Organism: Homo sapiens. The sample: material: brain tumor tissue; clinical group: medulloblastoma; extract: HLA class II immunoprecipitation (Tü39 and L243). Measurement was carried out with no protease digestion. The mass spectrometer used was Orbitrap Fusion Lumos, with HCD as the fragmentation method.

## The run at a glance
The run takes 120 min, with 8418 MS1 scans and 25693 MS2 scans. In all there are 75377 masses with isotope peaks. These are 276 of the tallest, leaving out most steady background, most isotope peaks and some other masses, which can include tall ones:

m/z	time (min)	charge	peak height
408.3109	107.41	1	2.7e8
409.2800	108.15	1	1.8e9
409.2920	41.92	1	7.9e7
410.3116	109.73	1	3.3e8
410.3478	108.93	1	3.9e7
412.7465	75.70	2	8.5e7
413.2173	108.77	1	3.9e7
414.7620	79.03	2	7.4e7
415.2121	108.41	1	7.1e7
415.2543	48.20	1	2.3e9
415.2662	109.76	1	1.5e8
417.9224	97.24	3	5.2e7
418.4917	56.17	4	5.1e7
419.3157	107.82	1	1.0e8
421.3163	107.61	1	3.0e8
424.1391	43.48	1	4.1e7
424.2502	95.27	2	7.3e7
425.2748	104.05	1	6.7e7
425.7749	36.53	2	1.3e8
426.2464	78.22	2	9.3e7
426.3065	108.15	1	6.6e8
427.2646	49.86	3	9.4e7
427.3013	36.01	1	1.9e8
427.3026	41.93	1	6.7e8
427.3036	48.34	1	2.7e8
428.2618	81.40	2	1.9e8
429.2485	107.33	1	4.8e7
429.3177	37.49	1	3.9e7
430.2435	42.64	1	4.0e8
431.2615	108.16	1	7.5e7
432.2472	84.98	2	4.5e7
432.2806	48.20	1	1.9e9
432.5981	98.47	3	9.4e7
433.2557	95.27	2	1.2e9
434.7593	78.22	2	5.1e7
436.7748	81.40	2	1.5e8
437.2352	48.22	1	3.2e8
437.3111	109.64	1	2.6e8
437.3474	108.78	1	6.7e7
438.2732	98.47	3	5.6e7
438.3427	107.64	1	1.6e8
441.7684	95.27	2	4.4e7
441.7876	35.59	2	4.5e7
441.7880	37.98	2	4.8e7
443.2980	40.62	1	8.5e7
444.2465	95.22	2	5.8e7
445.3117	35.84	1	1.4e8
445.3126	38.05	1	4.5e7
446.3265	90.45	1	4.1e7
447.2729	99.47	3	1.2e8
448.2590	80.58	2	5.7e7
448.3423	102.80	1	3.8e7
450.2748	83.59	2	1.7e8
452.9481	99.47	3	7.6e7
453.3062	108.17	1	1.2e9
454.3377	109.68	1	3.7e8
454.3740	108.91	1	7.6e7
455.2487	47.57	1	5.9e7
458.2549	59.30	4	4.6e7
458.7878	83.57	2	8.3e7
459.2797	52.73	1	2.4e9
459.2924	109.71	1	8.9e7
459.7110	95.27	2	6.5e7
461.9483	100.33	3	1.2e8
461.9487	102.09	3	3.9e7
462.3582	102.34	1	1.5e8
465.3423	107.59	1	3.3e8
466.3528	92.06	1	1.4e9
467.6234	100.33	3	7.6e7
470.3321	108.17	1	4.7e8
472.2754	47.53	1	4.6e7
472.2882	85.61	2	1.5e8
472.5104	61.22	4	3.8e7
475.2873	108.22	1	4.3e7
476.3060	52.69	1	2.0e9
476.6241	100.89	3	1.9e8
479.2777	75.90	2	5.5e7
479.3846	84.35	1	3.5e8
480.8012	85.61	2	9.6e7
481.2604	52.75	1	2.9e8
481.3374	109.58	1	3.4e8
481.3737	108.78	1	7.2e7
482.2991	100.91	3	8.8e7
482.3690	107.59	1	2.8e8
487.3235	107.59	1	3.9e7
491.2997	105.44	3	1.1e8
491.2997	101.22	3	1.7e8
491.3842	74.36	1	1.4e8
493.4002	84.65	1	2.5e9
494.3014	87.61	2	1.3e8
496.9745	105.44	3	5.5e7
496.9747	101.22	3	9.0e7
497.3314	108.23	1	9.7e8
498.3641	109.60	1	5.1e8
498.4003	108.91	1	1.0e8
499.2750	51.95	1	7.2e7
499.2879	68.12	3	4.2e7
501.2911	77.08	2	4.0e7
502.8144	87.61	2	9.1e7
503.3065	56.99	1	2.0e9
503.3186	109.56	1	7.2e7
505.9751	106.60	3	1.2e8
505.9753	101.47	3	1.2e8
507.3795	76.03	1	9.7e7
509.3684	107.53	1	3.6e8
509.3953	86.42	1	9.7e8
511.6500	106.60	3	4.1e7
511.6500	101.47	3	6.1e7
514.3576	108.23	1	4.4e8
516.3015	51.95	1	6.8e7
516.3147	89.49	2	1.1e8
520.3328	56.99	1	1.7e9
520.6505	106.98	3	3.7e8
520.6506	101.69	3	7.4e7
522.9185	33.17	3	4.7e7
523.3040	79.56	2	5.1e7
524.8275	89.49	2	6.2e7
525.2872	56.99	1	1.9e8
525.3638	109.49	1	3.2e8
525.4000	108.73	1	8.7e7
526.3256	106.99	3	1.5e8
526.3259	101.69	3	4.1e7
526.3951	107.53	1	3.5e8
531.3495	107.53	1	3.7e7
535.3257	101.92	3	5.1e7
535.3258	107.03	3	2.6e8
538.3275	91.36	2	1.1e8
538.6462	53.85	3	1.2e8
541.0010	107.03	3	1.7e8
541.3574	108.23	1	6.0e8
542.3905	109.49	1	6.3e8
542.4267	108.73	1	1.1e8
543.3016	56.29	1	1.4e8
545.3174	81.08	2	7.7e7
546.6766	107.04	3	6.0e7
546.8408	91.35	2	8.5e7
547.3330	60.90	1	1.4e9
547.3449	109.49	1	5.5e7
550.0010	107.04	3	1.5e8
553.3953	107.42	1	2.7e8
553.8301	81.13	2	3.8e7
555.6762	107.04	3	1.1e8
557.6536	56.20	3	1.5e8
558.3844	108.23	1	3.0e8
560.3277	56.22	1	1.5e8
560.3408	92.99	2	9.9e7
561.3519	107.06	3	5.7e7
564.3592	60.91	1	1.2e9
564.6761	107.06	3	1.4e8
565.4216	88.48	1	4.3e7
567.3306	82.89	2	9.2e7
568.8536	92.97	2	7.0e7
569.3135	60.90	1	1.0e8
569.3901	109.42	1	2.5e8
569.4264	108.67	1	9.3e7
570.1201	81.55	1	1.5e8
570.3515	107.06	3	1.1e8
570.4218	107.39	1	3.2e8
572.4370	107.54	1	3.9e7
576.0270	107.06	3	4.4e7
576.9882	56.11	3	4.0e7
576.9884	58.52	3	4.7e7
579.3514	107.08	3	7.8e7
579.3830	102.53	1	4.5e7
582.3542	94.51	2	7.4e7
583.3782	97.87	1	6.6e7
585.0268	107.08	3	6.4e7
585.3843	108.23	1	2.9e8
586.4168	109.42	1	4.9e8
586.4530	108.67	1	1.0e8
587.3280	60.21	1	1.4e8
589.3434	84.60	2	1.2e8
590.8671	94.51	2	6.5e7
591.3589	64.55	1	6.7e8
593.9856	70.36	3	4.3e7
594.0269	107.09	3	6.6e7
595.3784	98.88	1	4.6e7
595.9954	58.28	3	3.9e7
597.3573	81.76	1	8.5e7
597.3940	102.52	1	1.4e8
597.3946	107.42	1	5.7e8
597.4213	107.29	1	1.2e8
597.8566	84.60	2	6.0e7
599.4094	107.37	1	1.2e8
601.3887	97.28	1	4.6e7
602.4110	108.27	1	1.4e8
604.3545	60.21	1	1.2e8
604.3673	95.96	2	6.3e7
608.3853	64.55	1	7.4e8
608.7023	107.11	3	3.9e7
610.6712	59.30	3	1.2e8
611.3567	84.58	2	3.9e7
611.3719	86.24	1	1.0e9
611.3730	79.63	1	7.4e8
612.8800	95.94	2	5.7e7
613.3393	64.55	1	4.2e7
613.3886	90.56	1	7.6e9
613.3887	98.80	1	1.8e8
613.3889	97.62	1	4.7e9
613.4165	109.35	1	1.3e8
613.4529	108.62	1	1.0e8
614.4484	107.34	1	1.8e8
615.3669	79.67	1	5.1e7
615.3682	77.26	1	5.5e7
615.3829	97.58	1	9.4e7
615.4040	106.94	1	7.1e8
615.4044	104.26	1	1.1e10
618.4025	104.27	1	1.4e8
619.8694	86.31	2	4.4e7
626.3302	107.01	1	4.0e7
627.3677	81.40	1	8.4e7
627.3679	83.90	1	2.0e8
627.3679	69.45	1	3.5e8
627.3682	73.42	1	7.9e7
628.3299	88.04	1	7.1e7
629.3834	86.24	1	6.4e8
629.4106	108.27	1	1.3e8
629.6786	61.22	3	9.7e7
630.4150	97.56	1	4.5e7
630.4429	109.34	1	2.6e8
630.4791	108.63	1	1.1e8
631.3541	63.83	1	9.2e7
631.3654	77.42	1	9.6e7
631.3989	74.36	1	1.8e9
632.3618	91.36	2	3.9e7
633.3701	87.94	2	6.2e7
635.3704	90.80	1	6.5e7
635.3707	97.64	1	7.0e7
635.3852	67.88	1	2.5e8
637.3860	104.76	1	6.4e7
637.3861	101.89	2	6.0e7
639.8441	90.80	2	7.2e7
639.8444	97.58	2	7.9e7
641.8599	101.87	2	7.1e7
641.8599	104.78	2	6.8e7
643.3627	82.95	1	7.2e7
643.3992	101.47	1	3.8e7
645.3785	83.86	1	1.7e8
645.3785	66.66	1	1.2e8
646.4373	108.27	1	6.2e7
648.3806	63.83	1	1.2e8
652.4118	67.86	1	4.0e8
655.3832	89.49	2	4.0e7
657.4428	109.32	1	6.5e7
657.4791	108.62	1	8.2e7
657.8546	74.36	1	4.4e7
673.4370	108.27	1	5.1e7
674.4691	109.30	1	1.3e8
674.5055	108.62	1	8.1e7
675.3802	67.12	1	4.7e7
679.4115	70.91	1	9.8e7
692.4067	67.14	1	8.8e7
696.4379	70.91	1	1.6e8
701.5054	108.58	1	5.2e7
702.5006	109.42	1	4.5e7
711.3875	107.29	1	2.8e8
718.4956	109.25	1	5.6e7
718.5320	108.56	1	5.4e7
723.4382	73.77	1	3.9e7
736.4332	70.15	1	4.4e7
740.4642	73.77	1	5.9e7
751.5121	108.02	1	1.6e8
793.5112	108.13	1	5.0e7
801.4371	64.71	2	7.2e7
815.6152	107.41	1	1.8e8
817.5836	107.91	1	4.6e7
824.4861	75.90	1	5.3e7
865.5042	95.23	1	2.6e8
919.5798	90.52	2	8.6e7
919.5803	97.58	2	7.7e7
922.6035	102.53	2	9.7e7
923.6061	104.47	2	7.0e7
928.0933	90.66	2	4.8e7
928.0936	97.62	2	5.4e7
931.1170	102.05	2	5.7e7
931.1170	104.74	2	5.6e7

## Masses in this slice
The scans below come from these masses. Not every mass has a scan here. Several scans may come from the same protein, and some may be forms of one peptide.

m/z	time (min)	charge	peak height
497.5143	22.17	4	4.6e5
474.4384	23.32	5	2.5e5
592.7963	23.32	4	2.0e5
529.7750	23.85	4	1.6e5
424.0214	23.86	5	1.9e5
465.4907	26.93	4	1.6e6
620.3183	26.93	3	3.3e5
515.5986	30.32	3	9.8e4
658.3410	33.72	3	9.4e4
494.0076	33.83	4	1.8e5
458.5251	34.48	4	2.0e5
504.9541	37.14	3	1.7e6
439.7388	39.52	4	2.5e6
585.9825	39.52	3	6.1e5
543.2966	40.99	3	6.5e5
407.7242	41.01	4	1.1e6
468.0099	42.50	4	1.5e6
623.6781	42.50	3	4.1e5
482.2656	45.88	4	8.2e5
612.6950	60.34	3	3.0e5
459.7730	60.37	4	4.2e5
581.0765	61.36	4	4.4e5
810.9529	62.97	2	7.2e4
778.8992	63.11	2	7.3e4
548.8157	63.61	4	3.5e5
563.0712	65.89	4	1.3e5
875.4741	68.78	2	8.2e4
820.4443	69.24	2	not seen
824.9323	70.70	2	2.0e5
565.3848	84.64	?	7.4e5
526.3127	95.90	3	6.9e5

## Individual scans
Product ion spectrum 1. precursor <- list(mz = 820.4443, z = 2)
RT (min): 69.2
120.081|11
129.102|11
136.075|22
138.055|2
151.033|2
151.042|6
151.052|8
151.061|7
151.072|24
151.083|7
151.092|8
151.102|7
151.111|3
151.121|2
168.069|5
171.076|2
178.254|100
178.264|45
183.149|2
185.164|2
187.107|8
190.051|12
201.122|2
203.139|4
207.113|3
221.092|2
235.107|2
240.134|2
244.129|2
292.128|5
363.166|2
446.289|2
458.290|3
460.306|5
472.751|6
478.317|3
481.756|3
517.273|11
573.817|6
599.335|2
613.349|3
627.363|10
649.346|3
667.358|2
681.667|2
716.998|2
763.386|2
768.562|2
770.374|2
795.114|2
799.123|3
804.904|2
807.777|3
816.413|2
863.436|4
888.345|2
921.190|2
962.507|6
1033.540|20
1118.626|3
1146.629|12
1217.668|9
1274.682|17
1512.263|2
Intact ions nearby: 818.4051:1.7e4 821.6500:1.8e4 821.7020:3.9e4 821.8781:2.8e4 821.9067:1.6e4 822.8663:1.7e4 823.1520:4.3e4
Peaks accounted for:
  136.075 immonium Y
  203.139 y2
  292.128 internal-AGY
  363.166 internal-AGYA
  472.751 b8-H2O(2+)
  481.756 b8(2+)
  517.273 b9(2+)
  573.817 b10(2+)
  863.436 b7
  962.507 b8
  1033.540 b9
  1118.626 a10
  1146.629 b10
  1217.668 b11
  1274.682 b12
Best match: NLQRSYTVAIAGYAL
P(correct): 0.99
Not ruled out: n/a
Source protein: Complement C3 (C3, P01024)

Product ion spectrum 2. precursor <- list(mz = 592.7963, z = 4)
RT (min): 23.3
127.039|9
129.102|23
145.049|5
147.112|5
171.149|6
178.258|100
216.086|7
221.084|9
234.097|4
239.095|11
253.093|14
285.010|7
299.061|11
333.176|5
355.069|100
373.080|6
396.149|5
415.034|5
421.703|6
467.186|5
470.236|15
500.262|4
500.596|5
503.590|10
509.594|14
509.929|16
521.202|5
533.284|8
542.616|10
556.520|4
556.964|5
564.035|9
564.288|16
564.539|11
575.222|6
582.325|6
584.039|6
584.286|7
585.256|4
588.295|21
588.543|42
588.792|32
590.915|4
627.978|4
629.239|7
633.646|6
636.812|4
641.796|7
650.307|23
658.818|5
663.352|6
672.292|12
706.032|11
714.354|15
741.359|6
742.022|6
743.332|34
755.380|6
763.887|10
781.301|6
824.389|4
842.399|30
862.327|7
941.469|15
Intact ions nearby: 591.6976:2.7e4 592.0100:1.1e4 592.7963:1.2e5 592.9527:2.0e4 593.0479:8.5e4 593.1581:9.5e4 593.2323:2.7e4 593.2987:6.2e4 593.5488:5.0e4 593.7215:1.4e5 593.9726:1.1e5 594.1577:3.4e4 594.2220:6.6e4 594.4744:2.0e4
Peaks accounted for:
  129.102 y1-H2O
  147.112 y1
  253.093 b2
  333.176 y3
  421.703 y8(2+)
  470.236 y4
  509.594 b12(3+)
  509.929 b12(3+) iso1
  521.202 internal-DNYQ
  542.616 b13(3+)
  564.035 y19(4+)
  564.288 y19(4+) iso1
  564.539 y19(4+) iso2
  585.256 y5
  588.295 p-H2O(4+)
  588.543 p-NH3(4+)
  588.792 p-NH3(4+) iso1
  633.646 b16(3+)
  641.796 b10-NH3(2+)
  650.307 b10(2+)
  672.292 y6
  706.032 y18(3+)
  714.354 b11(2+)
  741.359 b19(3+)
  743.332 y7
  755.380 b12-NH3(2+)
  763.887 b12(2+)
  824.389 y8-H2O
  842.399 y8
  941.469 y9
Best match: DHEKRDNYQIKVVASDHGEK
P(correct): 0.99
Not ruled out: n/a
Source protein: Protocadherin Fat 1 (FAT1, Q14517)

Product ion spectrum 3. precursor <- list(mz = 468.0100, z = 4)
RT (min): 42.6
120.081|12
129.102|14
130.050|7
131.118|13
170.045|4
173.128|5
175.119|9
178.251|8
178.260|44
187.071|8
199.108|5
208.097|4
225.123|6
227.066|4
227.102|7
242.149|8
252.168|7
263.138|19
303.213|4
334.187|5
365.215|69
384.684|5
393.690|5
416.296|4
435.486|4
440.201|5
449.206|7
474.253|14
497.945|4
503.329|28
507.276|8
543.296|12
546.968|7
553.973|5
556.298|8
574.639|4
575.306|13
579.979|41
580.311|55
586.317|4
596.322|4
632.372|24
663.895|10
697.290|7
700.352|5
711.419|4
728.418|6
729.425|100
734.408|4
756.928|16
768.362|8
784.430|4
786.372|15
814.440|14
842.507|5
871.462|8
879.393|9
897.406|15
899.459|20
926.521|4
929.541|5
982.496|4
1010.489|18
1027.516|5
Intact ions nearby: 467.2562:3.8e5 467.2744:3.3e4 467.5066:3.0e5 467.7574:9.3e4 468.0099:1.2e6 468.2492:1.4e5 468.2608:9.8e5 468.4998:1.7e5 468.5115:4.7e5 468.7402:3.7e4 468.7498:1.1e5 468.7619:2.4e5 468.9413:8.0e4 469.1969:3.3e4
Peaks accounted for:
  175.119 y1
  187.071 internal-GE
  199.108 internal-PE-CO
  225.123 b2-NH3
  227.102 internal-PE
  242.149 b2
  252.168 y4(2+)
  303.213 y2
  365.215 y6(2+)
  416.296 y3
  503.329 y4
  543.296 y14(3+)
  632.372 y5
  663.895 y11(2+)
  711.419 y6-H2O
  728.418 y12(2+)
  729.425 y6
  756.928 y13(2+)
  814.440 y14(2+)
  842.507 y7
  929.541 y8
  1010.489 b9-NH3
  1027.516 b9
Best match: IQDGEQRISLPESLKR
P(correct): 0.99
Not ruled out: n/a
Source protein: Complement C3 (C3, P01024)

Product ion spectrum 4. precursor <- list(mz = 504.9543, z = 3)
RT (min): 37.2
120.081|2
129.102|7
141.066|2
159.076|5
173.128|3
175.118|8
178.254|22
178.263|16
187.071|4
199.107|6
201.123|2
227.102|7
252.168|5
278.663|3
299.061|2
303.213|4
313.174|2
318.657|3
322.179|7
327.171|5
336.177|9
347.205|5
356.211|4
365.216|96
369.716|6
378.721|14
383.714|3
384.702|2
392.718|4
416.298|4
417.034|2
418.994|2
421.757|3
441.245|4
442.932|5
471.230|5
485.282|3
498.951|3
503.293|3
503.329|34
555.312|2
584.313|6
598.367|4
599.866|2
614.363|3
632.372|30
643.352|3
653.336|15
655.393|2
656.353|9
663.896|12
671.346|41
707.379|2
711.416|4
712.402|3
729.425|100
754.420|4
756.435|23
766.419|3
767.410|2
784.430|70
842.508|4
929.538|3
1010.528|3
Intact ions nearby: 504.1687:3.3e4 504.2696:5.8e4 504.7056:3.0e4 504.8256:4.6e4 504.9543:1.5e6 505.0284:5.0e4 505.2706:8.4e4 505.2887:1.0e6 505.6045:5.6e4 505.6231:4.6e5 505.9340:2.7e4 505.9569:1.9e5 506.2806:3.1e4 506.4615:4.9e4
Compared with scan 3, this peptide measures about 356.17 Da lighter. The peaks in common include that scan's y4, y4(2+), y5, y6, y6(2+), y7, y8 and y11(2+). Shifted by that mass: that scan's b9 to 671.346 (b6 here).
Peaks accounted for:
  159.076 a2
  173.128 internal-IS-CO
  175.118 y1
  187.071 b2
  199.107 internal-PE-CO
  201.123 internal-IS
  227.102 internal-PE
  252.168 y4(2+)
  303.213 y2
  327.171 b6-H2O(2+)
  336.177 b6(2+)
  356.211 y6-H2O(2+)
  365.216 y6(2+)
  383.714 b7-H2O(2+)
  392.718 b7(2+)
  416.298 y3
  421.757 y7(2+)
  441.245 b8(2+)
  442.932 y11(3+)
  471.230 b4
  485.282 internal-QRIS
  498.951 p-H2O(3+)
  503.329 y4
  555.312 internal-PESLK
  584.313 b5
  599.866 y10(2+)
  614.363 y5-H2O
  632.372 y5
  643.352 a6
  653.336 b6-H2O
  663.896 y11(2+)
  671.346 b6
  711.416 y6-H2O
  712.402 y6-NH3
  729.425 y6
  756.435 a7
  766.419 b7-H2O
  767.410 b7-NH3
  784.430 b7
  842.508 y7
  929.538 y8
  1010.528 b9
Best match: GEQRISLPESLKR
P(correct): 0.99
Not ruled out: n/a
Source protein: Complement C3 (C3, P01024)

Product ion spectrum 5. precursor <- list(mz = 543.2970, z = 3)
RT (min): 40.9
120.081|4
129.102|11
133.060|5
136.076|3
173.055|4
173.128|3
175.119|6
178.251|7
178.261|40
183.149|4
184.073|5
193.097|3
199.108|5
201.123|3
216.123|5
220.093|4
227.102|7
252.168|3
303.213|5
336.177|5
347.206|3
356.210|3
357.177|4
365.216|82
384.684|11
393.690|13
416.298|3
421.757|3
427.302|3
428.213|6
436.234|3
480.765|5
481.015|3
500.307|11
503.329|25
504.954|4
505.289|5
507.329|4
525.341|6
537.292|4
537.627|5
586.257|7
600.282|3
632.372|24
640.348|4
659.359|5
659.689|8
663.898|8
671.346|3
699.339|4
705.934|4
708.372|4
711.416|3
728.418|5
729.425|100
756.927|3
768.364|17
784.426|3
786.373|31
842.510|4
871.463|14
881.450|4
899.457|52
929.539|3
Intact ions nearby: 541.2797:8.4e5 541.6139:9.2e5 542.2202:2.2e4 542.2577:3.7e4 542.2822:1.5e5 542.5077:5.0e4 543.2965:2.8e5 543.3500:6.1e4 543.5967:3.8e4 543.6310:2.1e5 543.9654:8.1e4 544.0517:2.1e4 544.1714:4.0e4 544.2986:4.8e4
Relative to scan 4, this peptide measures about 115.03 Da heavier. The peaks in common include scan 4's y4(2+), y5, y6, y6(2+), y7, y7(2+), y8 and y11(2+). Moved by the same mass, divided by the ion's charge: that scan's b4 to 586.257 (b5 here), b5 to 699.339 (b6 here), b6 to 786.373 (b7 here), b6(2+) to 393.690 (b7(2+) here), b7 to 899.457 (b8 here).
Peaks accounted for:
  173.055 b2
  173.128 internal-IS-CO
  175.119 y1
  199.108 internal-PE-CO
  201.123 internal-IS
  227.102 internal-PE
  252.168 y4(2+)
  303.213 y2
  356.210 y6-H2O(2+)
  365.216 y6(2+)
  384.684 b7-H2O(2+)
  393.690 b7(2+)
  416.298 y3
  421.757 y7(2+)
  503.329 y4
  504.954 y13(3+)
  505.289 y13(3+) iso1
  537.292 p-H2O(3+)
  537.627 p-H2O(3+) iso1
  586.257 b5
  632.372 y5
  663.898 y11(2+)
  671.346 a6
  699.339 b6
  711.416 y6-H2O
  728.418 y12(2+)
  729.425 y6
  756.927 y13(2+)
  768.364 b7-H2O
  786.373 b7
  842.510 y7
  871.463 a8
  881.450 b8-H2O
  899.457 b8
  929.539 y8
Best match: DGEQRISLPESLKR
P(correct): 0.99
Not ruled out: n/a
Source protein: Complement C3 (C3, P01024)

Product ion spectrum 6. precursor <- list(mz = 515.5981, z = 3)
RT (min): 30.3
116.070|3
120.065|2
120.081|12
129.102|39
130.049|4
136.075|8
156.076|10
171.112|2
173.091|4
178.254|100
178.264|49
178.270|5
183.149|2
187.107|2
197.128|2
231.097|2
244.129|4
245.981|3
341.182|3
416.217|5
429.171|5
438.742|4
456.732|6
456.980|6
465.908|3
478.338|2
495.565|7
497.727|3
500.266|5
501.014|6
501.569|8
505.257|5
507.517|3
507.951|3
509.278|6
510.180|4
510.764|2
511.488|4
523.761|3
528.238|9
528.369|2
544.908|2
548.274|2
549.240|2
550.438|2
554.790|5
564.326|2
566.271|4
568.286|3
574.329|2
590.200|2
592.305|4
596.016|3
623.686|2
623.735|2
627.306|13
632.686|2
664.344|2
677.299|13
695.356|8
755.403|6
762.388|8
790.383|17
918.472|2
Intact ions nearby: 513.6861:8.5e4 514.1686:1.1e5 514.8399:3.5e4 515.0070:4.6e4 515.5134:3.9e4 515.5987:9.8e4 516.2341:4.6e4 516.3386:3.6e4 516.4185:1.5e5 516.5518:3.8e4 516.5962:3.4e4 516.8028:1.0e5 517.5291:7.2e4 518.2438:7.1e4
Peaks accounted for:
  136.075 immonium Y
  156.076 y1
  429.171 y4
  500.266 b8-H2O(2+)
  509.278 b8(2+)
  528.238 y5
  549.240 b4
  627.306 y6
  677.299 b5
  695.356 b12(2+)
  755.403 y7
  762.388 a6
  790.383 b6
  918.472 b7
Best match: RDNYQIKVVASDH
P(correct): 0.99
Not ruled out: n/a
Source protein: Protocadherin Fat 1 (FAT1, Q14517)

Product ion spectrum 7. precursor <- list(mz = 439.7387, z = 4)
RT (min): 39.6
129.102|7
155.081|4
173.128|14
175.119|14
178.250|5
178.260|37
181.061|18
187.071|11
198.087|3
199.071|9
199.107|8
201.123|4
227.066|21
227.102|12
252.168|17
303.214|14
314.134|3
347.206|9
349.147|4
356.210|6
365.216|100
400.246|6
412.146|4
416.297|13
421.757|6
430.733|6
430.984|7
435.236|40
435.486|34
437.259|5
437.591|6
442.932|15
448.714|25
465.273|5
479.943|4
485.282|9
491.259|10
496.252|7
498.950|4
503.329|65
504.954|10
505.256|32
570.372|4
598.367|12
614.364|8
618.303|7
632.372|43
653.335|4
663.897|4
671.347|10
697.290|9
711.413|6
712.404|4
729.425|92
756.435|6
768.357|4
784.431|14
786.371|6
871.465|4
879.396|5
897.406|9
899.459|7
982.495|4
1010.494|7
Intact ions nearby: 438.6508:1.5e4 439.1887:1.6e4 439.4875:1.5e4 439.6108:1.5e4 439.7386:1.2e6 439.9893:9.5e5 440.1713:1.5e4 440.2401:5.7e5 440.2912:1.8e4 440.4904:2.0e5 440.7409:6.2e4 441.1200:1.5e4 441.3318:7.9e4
Compared with scan 3, the neutral mass is about 113.09 Da lighter. Recurring here: scan 3's y2, y3, y4, y4(2+), y5, y6, y6(2+) and y11(2+).
Peaks accounted for:
  173.128 internal-IS-CO
  175.119 y1
  187.071 internal-GE
  199.107 internal-PE-CO
  201.123 internal-IS
  227.066 b2-NH3
  227.102 internal-PE
  252.168 y4(2+)
  303.214 y2
  314.134 internal-PES
  349.147 b6-NH3(2+)
  356.210 y6-H2O(2+)
  365.216 y6(2+)
  400.246 y10(3+)
  412.146 b4-H2O
  416.297 y3
  421.757 y7(2+)
  435.236 p-H2O(4+)
  435.486 p-NH3(4+)
  442.932 y11(3+)
  448.714 b8-H2O(2+)
  465.273 y8(2+)
  485.282 internal-QRIS
  503.329 y4
  504.954 y13(3+)
  505.256 b9-H2O(2+)
  614.364 y5-H2O
  618.303 b11-H2O(2+)
  632.372 y5
  663.897 y11(2+)
  697.290 b6-NH3
  711.413 y6-H2O
  712.404 y6-NH3
  729.425 y6
  897.406 b8-NH3
  1010.494 b9-NH3
Best match: QDGEQRISLPESLKR
P(correct): 0.99
Not ruled out: n/a
Source protein: Complement C3 (C3, P01024)

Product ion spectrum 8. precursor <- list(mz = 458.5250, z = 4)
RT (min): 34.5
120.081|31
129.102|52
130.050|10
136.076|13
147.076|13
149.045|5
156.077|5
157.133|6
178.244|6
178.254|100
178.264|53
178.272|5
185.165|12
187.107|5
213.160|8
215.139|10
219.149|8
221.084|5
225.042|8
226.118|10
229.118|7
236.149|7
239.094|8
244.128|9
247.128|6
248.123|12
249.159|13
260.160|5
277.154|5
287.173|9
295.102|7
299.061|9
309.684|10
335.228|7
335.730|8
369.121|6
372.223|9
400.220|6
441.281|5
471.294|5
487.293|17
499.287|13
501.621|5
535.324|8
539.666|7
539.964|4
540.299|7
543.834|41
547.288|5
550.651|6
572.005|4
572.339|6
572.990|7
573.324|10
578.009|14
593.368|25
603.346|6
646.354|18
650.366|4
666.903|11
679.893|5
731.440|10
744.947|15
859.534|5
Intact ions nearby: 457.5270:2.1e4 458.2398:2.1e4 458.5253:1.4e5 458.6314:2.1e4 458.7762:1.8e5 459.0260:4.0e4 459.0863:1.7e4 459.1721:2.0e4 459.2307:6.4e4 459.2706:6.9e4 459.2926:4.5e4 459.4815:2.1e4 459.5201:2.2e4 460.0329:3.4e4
Peaks accounted for:
  120.081 immonium F
  130.050 y1-NH3
  147.076 y1
  187.107 a2
  236.149 y4-H2O(2+)
  248.123 y2
  372.223 a4
  400.220 b4
  471.294 y4-H2O
  487.293 y8(2+)
  499.287 b5
  535.324 y9-NH3(2+)
  539.666 y14(3+)
  543.834 y9(2+)
  578.009 y15(3+)
  593.368 y10(2+)
  603.346 y5
  646.354 b6
  666.903 y11(2+)
  731.440 y6
  744.947 y13(2+)
  859.534 y7
Best match: VDKGVFVLNKKNKLTQ
P(correct): 0.99
Not ruled out: n/a
Source protein: Complement C3 (C3, P01024)

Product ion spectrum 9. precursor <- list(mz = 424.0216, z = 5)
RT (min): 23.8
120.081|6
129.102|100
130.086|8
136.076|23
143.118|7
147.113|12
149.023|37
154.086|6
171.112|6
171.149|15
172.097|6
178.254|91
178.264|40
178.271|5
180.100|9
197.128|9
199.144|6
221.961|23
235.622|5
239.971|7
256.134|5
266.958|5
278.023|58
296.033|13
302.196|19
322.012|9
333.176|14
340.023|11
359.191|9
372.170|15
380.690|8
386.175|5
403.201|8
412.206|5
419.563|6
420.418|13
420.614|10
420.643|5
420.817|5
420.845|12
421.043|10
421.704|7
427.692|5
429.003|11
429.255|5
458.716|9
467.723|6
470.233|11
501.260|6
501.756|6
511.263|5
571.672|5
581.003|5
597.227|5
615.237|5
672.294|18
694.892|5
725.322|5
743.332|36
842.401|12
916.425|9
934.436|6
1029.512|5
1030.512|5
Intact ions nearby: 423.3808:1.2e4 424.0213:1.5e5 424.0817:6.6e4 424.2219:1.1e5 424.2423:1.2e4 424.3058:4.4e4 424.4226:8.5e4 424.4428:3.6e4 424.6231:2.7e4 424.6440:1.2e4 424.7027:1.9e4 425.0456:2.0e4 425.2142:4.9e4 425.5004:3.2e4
Relative to scan 2, the neutral mass is about 252.08 Da lighter. The peaks in common include that scan's y1, y3, y4, y6, y7, y8 and y8(2+).
Peaks accounted for:
  129.102 y1-H2O
  130.086 y1-NH3
  136.076 immonium Y
  147.113 y1
  235.622 y4(2+)
  256.134 b4-H2O(2+)
  333.176 y3
  372.170 y7(2+)
  386.175 internal-RDN
  420.418 p-H2O(5+)
  420.614 p-NH3(5+)
  420.817 p-NH3(5+) iso1
  421.704 y8(2+)
  458.716 b7-H2O(2+)
  467.723 b7(2+)
  470.233 y4
  511.263 b4-H2O
  672.294 y6
  725.322 y7-H2O
  743.332 y7
  842.401 y8
  916.425 b7-H2O
  934.436 b7
  1029.512 b8-H2O
  1030.512 b8-H2O iso1
Best match: EKRDNYQIKVVASDHGEK
P(correct): 0.90
Not ruled out: n/a
Source protein: Protocadherin Fat 1 (FAT1, Q14517)

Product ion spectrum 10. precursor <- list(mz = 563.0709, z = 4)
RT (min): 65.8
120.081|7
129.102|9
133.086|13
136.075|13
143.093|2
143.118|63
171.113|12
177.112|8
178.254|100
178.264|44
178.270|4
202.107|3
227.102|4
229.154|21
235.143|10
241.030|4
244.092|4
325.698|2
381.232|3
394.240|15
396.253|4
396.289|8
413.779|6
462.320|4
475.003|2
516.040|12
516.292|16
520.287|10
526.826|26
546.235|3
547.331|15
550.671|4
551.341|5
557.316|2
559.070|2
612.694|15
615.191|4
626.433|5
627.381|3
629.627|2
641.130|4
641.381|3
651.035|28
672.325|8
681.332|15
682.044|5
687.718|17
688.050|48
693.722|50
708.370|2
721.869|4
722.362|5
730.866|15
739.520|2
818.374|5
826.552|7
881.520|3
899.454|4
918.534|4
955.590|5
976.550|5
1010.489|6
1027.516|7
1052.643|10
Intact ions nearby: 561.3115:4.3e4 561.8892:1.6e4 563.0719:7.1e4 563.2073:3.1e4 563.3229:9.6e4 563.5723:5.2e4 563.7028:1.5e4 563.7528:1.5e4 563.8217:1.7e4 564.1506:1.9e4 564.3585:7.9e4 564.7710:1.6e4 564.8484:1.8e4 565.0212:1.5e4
Peaks accounted for:
  143.118 a2
  171.113 b2
  229.154 y2
  413.779 y7(2+)
  526.826 y9(2+)
  550.671 y14(3+)
  612.694 y16(3+)
  626.433 y5
  651.035 y17(3+)
  693.722 y18(3+)
  739.520 y6
  826.552 y7
  881.520 y15-NH3(2+)
  918.534 y16(2+)
  955.590 y8
  1052.643 y9
Best match: GIQDGEQRISLPESLKRIPI
P(correct): 0.99
Not ruled out: n/a
Source protein: Complement C3 (C3, P01024)

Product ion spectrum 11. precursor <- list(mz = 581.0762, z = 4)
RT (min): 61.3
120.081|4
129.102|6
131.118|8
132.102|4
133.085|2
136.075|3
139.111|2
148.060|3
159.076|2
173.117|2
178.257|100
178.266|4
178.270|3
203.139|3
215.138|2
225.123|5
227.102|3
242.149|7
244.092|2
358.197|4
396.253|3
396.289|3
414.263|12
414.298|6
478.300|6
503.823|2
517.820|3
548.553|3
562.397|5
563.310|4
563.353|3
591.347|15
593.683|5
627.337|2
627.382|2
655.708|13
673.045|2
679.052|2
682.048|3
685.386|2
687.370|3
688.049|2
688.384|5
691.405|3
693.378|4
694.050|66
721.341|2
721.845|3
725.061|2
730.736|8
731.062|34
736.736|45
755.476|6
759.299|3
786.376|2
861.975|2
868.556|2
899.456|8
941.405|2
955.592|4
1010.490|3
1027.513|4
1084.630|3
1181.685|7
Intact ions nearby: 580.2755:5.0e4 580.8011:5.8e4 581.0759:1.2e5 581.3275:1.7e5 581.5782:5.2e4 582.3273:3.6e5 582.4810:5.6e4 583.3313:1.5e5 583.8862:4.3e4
Compared with scan 3, this peptide measures about 452.26 Da heavier. Shared peaks include scan 3's b2 and b9. Shifted by that mass, divided by the ion's charge: scan 3's y1 to 627.382 (y5 here), y2 to 755.476 (y6 here), y3 to 868.556 (y7 here), y4 to 955.592 (y8 here), y4(2+) to 478.300 (y8(2+) here).
Peaks accounted for:
  148.060 y1
  225.123 b2-NH3
  227.102 internal-PE
  242.149 b2
  244.092 internal-QD
  358.197 y3
  478.300 y8(2+)
  591.347 y10(2+)
  593.683 y15(3+)
  627.382 y5
  655.708 y17(3+)
  691.405 y12(2+)
  694.050 y18(3+)
  736.736 y19(3+)
  755.476 y6
  868.556 y7
  955.592 y8
  1010.490 b9-NH3
  1027.513 b9
  1084.630 y9
  1181.685 y10
Best match: IQDGEQRISLPESLKRIPIE
P(correct): 0.99
Not ruled out: n/a
Source protein: Complement C3 (C3, P01024)

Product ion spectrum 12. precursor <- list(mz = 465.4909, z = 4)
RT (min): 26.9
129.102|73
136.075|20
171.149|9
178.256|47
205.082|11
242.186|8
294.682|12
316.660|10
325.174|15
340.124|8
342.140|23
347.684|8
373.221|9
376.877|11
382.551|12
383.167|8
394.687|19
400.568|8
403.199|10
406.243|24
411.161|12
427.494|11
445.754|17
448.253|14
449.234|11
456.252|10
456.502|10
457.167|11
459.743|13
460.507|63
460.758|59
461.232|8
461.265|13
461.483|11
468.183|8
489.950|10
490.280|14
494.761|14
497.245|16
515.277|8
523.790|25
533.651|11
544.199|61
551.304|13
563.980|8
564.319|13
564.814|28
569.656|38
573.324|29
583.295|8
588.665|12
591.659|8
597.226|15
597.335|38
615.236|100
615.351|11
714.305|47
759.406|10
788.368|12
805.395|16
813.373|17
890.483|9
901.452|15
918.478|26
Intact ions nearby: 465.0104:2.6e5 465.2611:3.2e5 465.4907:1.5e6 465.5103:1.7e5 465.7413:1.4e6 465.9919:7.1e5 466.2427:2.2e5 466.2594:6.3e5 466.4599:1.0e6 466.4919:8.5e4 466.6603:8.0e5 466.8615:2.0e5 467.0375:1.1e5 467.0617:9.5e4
Peaks accounted for:
  136.075 immonium Y
  205.082 y2
  242.186 internal-IK
  340.124 internal-SDH
  342.140 y3
  382.551 b9(3+)
  394.687 b6-NH3(2+)
  403.199 b6(2+)
  411.161 internal-ASDH
  449.234 y12(3+)
  457.167 y4
  459.743 b7(2+)
  461.232 p-NH3(4+)
  461.483 p-NH3(4+) iso1
  497.245 b4-NH3
  515.277 b8-NH3(2+)
  523.790 b8(2+)
  544.199 y5
  564.319 b9-H2O(2+)
  564.814 b9-NH3(2+)
  573.324 b9(2+)
  583.295 y11-NH3(2+)
  597.226 y6-H2O
  615.236 y6
  714.305 y7
  759.406 b13(2+)
  788.368 b6-NH3
  805.395 b6
  813.373 y8
  890.483 a7
  901.452 b7-NH3
  918.478 b7
Best match: KRDNYQIKVVASDHGE
P(correct): 0.99
Not ruled out: n/a
Source protein: Protocadherin Fat 1 (FAT1, Q14517)

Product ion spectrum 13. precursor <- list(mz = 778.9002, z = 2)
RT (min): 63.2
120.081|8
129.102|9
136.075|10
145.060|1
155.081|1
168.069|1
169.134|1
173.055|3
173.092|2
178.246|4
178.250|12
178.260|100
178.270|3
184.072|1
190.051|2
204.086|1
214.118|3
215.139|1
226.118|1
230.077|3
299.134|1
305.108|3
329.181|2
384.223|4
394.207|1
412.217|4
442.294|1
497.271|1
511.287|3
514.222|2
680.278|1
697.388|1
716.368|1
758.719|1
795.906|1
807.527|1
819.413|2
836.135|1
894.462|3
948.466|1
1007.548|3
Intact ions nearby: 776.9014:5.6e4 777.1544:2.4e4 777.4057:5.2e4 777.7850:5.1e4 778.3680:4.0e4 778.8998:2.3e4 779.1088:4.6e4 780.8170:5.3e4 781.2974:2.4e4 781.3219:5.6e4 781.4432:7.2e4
Peaks accounted for:
  145.060 b2
  173.055 y2-H2O
  214.118 a3
  299.134 b4
  305.108 y3
  384.223 a5
  394.207 b5-H2O
  412.217 b5
  511.287 b6
  514.222 y5-H2O
  697.388 b8
  894.462 b10-H2O
  1007.548 b11-H2O
Best match: SGPGIVSVQSIQVNDG
P(correct): 0.90
Not ruled out: n/a
Source protein: Protocadherin Fat 1 (FAT1, Q14517)

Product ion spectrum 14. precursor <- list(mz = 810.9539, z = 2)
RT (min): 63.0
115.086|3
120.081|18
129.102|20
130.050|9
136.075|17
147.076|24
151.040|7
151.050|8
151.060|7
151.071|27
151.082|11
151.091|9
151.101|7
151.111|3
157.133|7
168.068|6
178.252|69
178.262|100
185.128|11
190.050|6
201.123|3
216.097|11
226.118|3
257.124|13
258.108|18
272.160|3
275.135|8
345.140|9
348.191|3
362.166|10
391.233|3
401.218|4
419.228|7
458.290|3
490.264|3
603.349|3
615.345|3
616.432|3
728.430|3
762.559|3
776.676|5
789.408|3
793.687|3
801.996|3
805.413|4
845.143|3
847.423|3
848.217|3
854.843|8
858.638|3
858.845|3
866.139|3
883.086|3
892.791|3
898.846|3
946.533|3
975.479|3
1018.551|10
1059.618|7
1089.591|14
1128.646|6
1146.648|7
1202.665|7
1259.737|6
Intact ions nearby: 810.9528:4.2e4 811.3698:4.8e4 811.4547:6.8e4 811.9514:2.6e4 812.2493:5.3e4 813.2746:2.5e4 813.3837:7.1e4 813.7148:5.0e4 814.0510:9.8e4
Peaks accounted for:
  120.081 immonium F
  130.050 y1-NH3
  147.076 y1
  157.133 a2
  185.128 b2
  257.124 y2-H2O
  258.108 y2-NH3
  272.160 b3
  275.135 y2
  345.140 y3-NH3
  348.191 internal-SFL
  362.166 y3
  391.233 a4
  401.218 b4-H2O
  419.228 b4
  603.349 b6
  789.408 y7
  946.533 b9
  1018.551 y9
  1059.618 b10
  1089.591 y10
  1128.646 b11-H2O
  1146.648 b11
  1202.665 y11
  1259.737 b12
Best match: LASFLATKNLSLSQQ
P(correct): 0.99
Not ruled out: n/a
Source protein: Phosphopentomutase (PGM2, Q96G03)

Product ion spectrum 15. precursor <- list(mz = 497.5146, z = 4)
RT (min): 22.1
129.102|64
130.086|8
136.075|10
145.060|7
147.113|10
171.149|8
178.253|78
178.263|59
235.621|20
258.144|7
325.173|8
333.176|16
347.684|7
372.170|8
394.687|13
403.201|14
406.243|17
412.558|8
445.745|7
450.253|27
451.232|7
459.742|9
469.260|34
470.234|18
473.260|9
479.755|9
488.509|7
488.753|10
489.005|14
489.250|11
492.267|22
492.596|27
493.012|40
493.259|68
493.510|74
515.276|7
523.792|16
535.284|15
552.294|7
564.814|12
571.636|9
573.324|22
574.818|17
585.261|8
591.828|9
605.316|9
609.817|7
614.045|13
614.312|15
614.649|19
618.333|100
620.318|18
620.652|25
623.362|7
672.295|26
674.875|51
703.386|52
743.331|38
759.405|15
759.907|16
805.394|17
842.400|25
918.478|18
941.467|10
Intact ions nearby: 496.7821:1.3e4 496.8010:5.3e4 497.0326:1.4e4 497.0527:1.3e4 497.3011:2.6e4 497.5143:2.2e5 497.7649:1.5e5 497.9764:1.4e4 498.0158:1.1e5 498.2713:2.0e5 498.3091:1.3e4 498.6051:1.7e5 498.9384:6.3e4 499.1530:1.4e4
Relative to scan 12, this peptide measures about 128.09 Da heavier. Shared peaks include that scan's b6, b6(2+), b7, b7(2+), b8(2+), b9(2+) and b13(2+). Moved by the same mass: that scan's y2 to 333.176 (y3 here), y3 to 470.234 (y4 here), y4 to 585.261 (y5 here), y5 to 672.295 (y6 here), y6 to 743.331 (y7 here).
Peaks accounted for:
  129.102 y1-H2O
  130.086 y1-NH3
  136.075 immonium Y
  147.113 y1
  235.621 y4(2+)
  258.144 y2-H2O
  333.176 y3
  372.170 y7(2+)
  394.687 b6-NH3(2+)
  403.201 b6(2+)
  451.232 b7-NH3(2+)
  459.742 b7(2+)
  470.234 y4
  493.012 p-H2O(4+)
  493.259 p-NH3(4+)
  493.510 p-NH3(4+) iso1
  515.276 b8-NH3(2+)
  523.792 b8(2+)
  535.284 y10(2+)
  552.294 b14(3+)
  564.814 b9-NH3(2+)
  573.324 b9(2+)
  585.261 y5
  591.828 y11(2+)
  614.312 b16(3+)
  614.649 b16(3+) iso1
  620.318 y16(3+)
  620.652 y16(3+) iso1
  672.295 y6
  743.331 y7
  759.405 b13(2+)
  759.907 b13(2+) iso1
  805.394 b6
  842.400 y8
  918.478 b7
  941.467 y9
Best match: KRDNYQIKVVASDHGEK
P(correct): 0.99
Not ruled out: n/a
Source protein: Protocadherin Fat 1 (FAT1, Q14517)

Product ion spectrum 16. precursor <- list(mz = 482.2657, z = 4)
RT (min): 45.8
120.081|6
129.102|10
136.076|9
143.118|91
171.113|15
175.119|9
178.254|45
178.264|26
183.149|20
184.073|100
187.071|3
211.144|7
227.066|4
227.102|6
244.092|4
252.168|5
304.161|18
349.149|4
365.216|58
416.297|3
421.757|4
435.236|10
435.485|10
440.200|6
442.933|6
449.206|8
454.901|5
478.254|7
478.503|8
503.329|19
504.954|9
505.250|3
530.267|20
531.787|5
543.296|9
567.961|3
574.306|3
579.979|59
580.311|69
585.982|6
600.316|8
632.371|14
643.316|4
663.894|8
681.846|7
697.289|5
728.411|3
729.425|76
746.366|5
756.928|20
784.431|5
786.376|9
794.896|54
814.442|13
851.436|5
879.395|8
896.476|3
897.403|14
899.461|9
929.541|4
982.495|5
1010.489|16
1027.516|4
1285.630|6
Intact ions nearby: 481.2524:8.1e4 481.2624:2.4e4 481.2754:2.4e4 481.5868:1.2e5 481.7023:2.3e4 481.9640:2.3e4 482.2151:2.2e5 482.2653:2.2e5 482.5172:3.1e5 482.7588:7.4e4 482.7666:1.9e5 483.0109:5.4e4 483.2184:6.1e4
Compared with scan 3, the neutral mass is about 57.02 Da heavier. The peaks in common include scan 3's y6, y6(2+), y8, y11(2+), y12(2+), y13(2+), y14(2+) and y14(3+).
Peaks accounted for:
  143.118 a2
  171.113 b2
  175.119 y1
  252.168 y4(2+)
  365.216 y6(2+)
  416.297 y3
  421.757 y7(2+)
  442.933 y11(3+)
  503.329 y4
  504.954 y13(3+)
  543.296 y14(3+)
  585.982 y15(3+)
  632.371 y5
  663.894 y11(2+)
  728.411 y12(2+)
  729.425 y6
  756.928 y13(2+)
  814.442 y14(2+)
  929.541 y8
Best match: GIQDGEQRISLPESLKR
P(correct): 0.99
Not ruled out: n/a
Source protein: Complement C3 (C3, P01024)

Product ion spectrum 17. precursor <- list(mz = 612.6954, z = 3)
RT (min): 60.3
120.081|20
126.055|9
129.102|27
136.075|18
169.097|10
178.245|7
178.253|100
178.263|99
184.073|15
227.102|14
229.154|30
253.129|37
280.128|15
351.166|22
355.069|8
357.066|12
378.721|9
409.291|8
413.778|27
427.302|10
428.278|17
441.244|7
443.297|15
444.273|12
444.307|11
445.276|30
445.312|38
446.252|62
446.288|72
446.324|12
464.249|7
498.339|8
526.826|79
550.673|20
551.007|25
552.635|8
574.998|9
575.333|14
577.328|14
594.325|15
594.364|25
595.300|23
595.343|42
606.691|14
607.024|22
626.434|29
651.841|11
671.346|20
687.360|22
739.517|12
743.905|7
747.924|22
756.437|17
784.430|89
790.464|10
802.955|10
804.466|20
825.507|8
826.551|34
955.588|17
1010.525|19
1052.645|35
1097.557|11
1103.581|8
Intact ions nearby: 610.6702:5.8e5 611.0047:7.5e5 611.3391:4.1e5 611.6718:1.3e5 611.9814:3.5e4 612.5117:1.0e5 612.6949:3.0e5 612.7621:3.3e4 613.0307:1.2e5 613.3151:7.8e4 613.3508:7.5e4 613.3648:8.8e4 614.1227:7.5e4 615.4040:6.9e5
Compared with scan 4, the neutral mass is about 323.22 Da heavier. The peaks in common include that scan's b6, b7, b8(2+) and b9. Shifted by that mass, divided by the ion's charge: that scan's y1 to 498.339 (y4 here), y2 to 626.434 (y5 here), y3 to 739.517 (y6 here), y4 to 826.551 (y7 here), y4(2+) to 413.778 (y7(2+) here).
Peaks accounted for:
  229.154 y2
  413.778 y7(2+)
  441.244 b8(2+)
  498.339 y4
  526.826 y9(2+)
  550.673 y14(3+)
  551.007 y14(3+) iso1
  606.691 p-H2O(3+)
  607.024 p-NH3(3+)
  626.434 y5
  671.346 b6
  739.517 y6
  747.924 b13(2+)
  756.437 a7
  784.430 b7
  804.466 b14(2+)
  825.507 y14(2+)
  826.551 y7
  955.588 y8
  1010.525 b9
  1052.645 y9
  1097.557 b10
Best match: GEQRISLPESLKRIPI
P(correct): 0.99
Not ruled out: n/a
Source protein: Complement C3 (C3, P01024)

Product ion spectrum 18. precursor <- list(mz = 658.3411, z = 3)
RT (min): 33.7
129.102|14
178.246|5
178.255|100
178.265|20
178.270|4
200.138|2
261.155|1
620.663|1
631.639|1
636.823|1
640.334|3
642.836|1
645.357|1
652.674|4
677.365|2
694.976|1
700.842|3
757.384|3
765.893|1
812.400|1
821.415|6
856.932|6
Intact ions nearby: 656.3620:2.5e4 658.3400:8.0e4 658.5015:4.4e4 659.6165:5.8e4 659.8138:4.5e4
Peaks accounted for:
  261.155 y2
  700.842 b11(2+)
  757.384 b12(2+)
  821.415 b13(2+)
  856.932 b14(2+)
Best match: DRVKKEWEEAELQAKN
P(correct): 0.90
Not ruled out: n/a
Source protein: Amyloid beta precursor like protein 2 (APLP2, Q06481)

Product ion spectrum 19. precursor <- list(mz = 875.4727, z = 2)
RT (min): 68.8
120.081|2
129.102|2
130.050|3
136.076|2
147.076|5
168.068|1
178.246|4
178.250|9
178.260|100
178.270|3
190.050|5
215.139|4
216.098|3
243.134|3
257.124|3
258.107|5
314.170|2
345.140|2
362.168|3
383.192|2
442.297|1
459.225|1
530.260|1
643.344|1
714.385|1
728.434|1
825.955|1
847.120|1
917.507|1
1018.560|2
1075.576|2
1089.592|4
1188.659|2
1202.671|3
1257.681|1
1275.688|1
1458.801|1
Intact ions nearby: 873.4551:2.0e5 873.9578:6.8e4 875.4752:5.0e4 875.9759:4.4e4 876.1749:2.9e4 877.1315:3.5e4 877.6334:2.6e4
Relative to scan 14, the neutral mass is about 129.04 Da heavier. The peaks in common include that scan's y1, y3, y9, y10 and y11. Moved by the same mass: scan 14's b2 to 314.170 (b3 here), b9 to 1075.576 (b10 here), b10 to 1188.659 (b11 here), b11 to 1275.688 (b12 here).
Peaks accounted for:
  120.081 immonium F
  130.050 y1-NH3
  147.076 y1
  215.139 a2
  243.134 b2
  257.124 y2-H2O
  258.107 y2-NH3
  314.170 b3
  345.140 y3-NH3
  362.168 y3
  383.192 b4-H2O
  530.260 b5-H2O
  643.344 b6-H2O
  714.385 b7-H2O
  917.507 y8
  1018.560 y9
  1075.576 b10
  1089.592 y10
  1188.659 b11
  1202.671 y11
  1257.681 b12-H2O
  1275.688 b12
  1458.801 b14-NH3
Best match: ELASFLATKNLSLSQQ
P(correct): 0.99
Not ruled out: n/a
Source protein: Phosphopentomutase (PGM2, Q96G03)

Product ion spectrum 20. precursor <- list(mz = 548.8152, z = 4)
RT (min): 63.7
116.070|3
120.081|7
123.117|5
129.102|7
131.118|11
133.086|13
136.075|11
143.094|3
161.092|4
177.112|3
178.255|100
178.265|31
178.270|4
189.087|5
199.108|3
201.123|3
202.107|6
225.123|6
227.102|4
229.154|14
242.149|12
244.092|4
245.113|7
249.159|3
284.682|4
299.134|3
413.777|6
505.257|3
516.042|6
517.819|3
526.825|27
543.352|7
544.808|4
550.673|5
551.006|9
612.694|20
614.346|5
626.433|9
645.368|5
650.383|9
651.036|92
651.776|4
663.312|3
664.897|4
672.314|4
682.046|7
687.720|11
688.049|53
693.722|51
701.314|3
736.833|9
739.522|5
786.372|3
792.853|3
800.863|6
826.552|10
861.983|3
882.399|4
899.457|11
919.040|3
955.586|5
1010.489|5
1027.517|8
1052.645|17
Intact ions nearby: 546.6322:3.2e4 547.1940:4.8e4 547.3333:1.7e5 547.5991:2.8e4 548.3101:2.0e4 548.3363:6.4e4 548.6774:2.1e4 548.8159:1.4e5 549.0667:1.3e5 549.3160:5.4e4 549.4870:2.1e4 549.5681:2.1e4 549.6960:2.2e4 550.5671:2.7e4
Relative to scan 10, the neutral mass is about 57.02 Da lighter. Shared peaks include scan 10's y7(2+), y8, y9, y9(2+), y14(3+), y16(3+), y17(3+) and y18(3+).
Peaks accounted for:
  199.108 internal-PE-CO
  201.123 internal-IS
  225.123 b2-NH3
  227.102 internal-PE
  229.154 y2
  242.149 b2
  244.092 internal-QD
  413.777 y7(2+)
  505.257 b9-H2O(2+)
  517.819 y9-H2O(2+)
  526.825 y9(2+)
  550.673 y14(3+)
  551.006 y14(3+) iso1
  612.694 y16(3+)
  626.433 y5
  651.036 y17(3+)
  687.720 b18(3+)
  693.722 y18(3+)
  739.522 y6
  826.552 y7
  955.586 y8
  1010.489 b9-NH3
  1027.517 b9
  1052.645 y9
Best match: IQDGEQRISLPESLKRIPI
P(correct): 0.99
Not ruled out: n/a
Source protein: Complement C3 (C3, P01024)

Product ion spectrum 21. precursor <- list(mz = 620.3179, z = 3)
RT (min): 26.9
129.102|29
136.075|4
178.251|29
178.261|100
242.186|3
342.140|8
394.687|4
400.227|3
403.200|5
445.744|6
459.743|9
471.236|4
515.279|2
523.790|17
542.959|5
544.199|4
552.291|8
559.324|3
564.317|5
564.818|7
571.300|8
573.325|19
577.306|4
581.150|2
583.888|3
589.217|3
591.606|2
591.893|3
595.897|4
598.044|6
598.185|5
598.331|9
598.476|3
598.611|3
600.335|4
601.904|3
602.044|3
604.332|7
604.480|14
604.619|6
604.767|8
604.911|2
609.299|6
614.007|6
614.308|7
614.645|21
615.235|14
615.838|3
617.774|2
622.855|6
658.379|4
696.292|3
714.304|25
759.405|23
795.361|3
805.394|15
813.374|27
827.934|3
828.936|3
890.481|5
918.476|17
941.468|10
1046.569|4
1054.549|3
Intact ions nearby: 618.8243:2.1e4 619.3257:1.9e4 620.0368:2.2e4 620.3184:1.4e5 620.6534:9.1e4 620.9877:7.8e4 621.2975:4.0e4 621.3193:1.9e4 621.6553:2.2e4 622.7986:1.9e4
Same neutral mass as scan 12, in a different charge state and at about the same time. The peaks in common include scan 12's b8(2+), b9(2+), b13(2+), y3, y5, y6, y7 and y8.
Peaks accounted for:
  136.075 immonium Y
  242.186 internal-IK
  342.140 y3
  394.687 b6-NH3(2+)
  400.227 b3
  403.200 b6(2+)
  459.743 b7(2+)
  471.236 y9(2+)
  515.279 b8-NH3(2+)
  523.790 b8(2+)
  544.199 y5
  564.317 b9-H2O(2+)
  564.818 b9-H2O(2+) iso1
  573.325 b9(2+)
  614.308 p-H2O(3+)
  614.645 p-NH3(3+)
  615.235 y6
  622.855 b10(2+)
  658.379 b11(2+)
  696.292 y7-H2O
  714.304 y7
  759.405 b13(2+)
  795.361 y8-H2O
  805.394 b6
  813.374 y8
  827.934 b14(2+)
  890.481 a7
  918.476 b7
  941.468 y9
  1046.569 b8
  1054.549 y10
Best match: KRDNYQIKVVASDHGE
P(correct): 0.99
Not ruled out: n/a
Source protein: Protocadherin Fat 1 (FAT1, Q14517)

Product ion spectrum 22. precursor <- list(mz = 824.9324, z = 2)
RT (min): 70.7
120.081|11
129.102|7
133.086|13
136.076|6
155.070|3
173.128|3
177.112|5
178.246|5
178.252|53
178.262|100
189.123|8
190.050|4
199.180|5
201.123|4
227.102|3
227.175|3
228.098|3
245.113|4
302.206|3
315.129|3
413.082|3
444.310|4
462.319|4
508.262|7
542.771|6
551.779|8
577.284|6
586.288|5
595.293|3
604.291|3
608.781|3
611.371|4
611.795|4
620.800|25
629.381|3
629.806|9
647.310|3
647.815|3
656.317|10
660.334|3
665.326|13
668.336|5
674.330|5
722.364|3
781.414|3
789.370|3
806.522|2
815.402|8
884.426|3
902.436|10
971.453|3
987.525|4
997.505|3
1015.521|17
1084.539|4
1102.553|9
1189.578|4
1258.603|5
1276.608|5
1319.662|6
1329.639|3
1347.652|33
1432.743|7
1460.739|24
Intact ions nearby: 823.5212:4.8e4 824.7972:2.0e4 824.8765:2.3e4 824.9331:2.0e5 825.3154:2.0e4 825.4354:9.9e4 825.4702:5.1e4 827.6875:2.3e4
Peaks accounted for:
  120.081 immonium F
  189.123 y2
  302.206 y3
  508.262 b9(2+)
  542.771 b10-H2O(2+)
  551.779 b10(2+)
  586.288 b11-H2O(2+)
  595.293 b11(2+)
  629.806 b12-H2O(2+)
  665.326 b13-H2O(2+)
  668.336 b6
  674.330 b13(2+)
  722.364 b14-NH3(2+)
  815.402 b7
  884.426 b8-H2O
  902.436 b8
  987.525 a9
  997.505 b9-H2O
  1015.521 b9
  1084.539 b10-H2O
  1102.553 b10
  1189.578 b11
  1258.603 b12-H2O
  1276.608 b12
  1319.662 a13
  1329.639 b13-H2O
  1347.652 b13
  1432.743 a14
  1460.739 b14
Best match: GPLREDFSLSSSALIG
P(correct): 0.99
Not ruled out: n/a
Source protein: Amyloid beta precursor like protein 2 (APLP2, Q06481)

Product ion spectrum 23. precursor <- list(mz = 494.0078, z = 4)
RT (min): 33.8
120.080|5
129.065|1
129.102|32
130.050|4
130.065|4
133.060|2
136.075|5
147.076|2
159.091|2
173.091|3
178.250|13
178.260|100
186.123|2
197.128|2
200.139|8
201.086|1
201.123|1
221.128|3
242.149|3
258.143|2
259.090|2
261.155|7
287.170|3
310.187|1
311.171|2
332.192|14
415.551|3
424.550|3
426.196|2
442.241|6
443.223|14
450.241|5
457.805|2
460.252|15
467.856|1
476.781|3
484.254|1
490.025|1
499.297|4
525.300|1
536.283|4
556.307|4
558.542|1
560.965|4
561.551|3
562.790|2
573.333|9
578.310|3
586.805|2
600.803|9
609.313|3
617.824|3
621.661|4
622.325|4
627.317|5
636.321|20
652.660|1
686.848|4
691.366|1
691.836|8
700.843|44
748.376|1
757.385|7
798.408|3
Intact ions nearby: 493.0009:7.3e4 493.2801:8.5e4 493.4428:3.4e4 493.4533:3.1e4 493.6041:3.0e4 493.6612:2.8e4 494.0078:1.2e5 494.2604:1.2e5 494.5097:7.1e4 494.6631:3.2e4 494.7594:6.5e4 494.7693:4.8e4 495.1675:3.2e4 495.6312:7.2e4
The same neutral mass as scan 18, in a different charge state and at about the same time. Recurring here: scan 18's b11(2+), b12(2+) and y2.
Peaks accounted for:
  133.060 y1
  159.091 immonium W
  261.155 y2
  287.170 y5(2+)
  332.192 y3
  424.550 b10(3+)
  442.241 y4-H2O
  443.223 y4-NH3
  460.252 y4
  499.297 b4
  536.283 b8(2+)
  556.307 y5-NH3
  573.333 y5
  600.803 b9(2+)
  627.317 b10-H2O(2+)
  636.321 b10(2+)
  691.836 b11-H2O(2+)
  700.843 b11(2+)
  748.376 b12-H2O(2+)
  757.385 b12(2+)
Best match: DRVKKEWEEAELQAKN
P(correct): 0.99
Not ruled out: n/a
Source protein: Amyloid beta precursor like protein 2 (APLP2, Q06481)

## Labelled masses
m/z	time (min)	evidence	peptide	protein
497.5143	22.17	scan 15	KRDNYQIKVVASDHGEK	FAT1
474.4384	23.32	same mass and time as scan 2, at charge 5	DHEKRDNYQIKVVASDHGEK	FAT1
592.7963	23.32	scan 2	DHEKRDNYQIKVVASDHGEK	FAT1
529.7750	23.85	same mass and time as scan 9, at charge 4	EKRDNYQIKVVASDHGEK	FAT1
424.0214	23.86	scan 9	EKRDNYQIKVVASDHGEK	FAT1
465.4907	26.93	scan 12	KRDNYQIKVVASDHGE	FAT1
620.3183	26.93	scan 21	KRDNYQIKVVASDHGE	FAT1
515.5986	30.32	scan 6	RDNYQIKVVASDH	FAT1
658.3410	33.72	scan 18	DRVKKEWEEAELQAKN	APLP2
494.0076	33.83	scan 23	DRVKKEWEEAELQAKN	APLP2
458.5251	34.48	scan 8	VDKGVFVLNKKNKLTQ	C3
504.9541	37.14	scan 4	GEQRISLPESLKR	C3
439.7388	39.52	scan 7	QDGEQRISLPESLKR	C3
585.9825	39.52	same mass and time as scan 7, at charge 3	QDGEQRISLPESLKR	C3
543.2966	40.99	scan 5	DGEQRISLPESLKR	C3
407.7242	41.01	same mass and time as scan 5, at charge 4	DGEQRISLPESLKR	C3
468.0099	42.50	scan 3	IQDGEQRISLPESLKR	C3
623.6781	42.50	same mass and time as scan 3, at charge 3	IQDGEQRISLPESLKR	C3
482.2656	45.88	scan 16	GIQDGEQRISLPESLKR	C3
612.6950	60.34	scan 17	GEQRISLPESLKRIPI	C3
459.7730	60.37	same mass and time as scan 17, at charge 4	GEQRISLPESLKRIPI	C3
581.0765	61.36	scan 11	IQDGEQRISLPESLKRIPIE	C3
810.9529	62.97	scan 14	LASFLATKNLSLSQQ	PGM2
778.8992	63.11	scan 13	SGPGIVSVQSIQVNDG	FAT1
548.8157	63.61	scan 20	IQDGEQRISLPESLKRIPI	C3
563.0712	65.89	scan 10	GIQDGEQRISLPESLKRIPI	C3
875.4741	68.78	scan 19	ELASFLATKNLSLSQQ	PGM2
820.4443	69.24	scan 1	NLQRSYTVAIAGYAL	C3
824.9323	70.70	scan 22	GPLREDFSLSSSALIG	APLP2
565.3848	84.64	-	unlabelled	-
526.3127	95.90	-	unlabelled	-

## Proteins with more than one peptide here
- Scans 1, 3, 4, 5, 7, 8, 10, 11, 16, 17 and 20: 11 peptides of Complement C3 (C3, P01024). These scans cover residues 274-294, 598-613 and 1182-1196 of its 1663 residues.
- Scans 2, 6, 9, 12, 13, 15 and 21: 6 peptides of Protocadherin Fat 1 (FAT1, Q14517). These scans cover residues 2876-2895 and 3894-3909 of its 4588 residues.
- Scans 14 and 19: 2 peptides of Phosphopentomutase (PGM2, Q96G03). These scans cover residues 449-464 of its 612 residues.
- Scans 18, 22 and 23: 2 peptides of Amyloid beta precursor like protein 2 (APLP2, Q06481). These scans cover residues 406-421 and 682-697 of its 763 residues.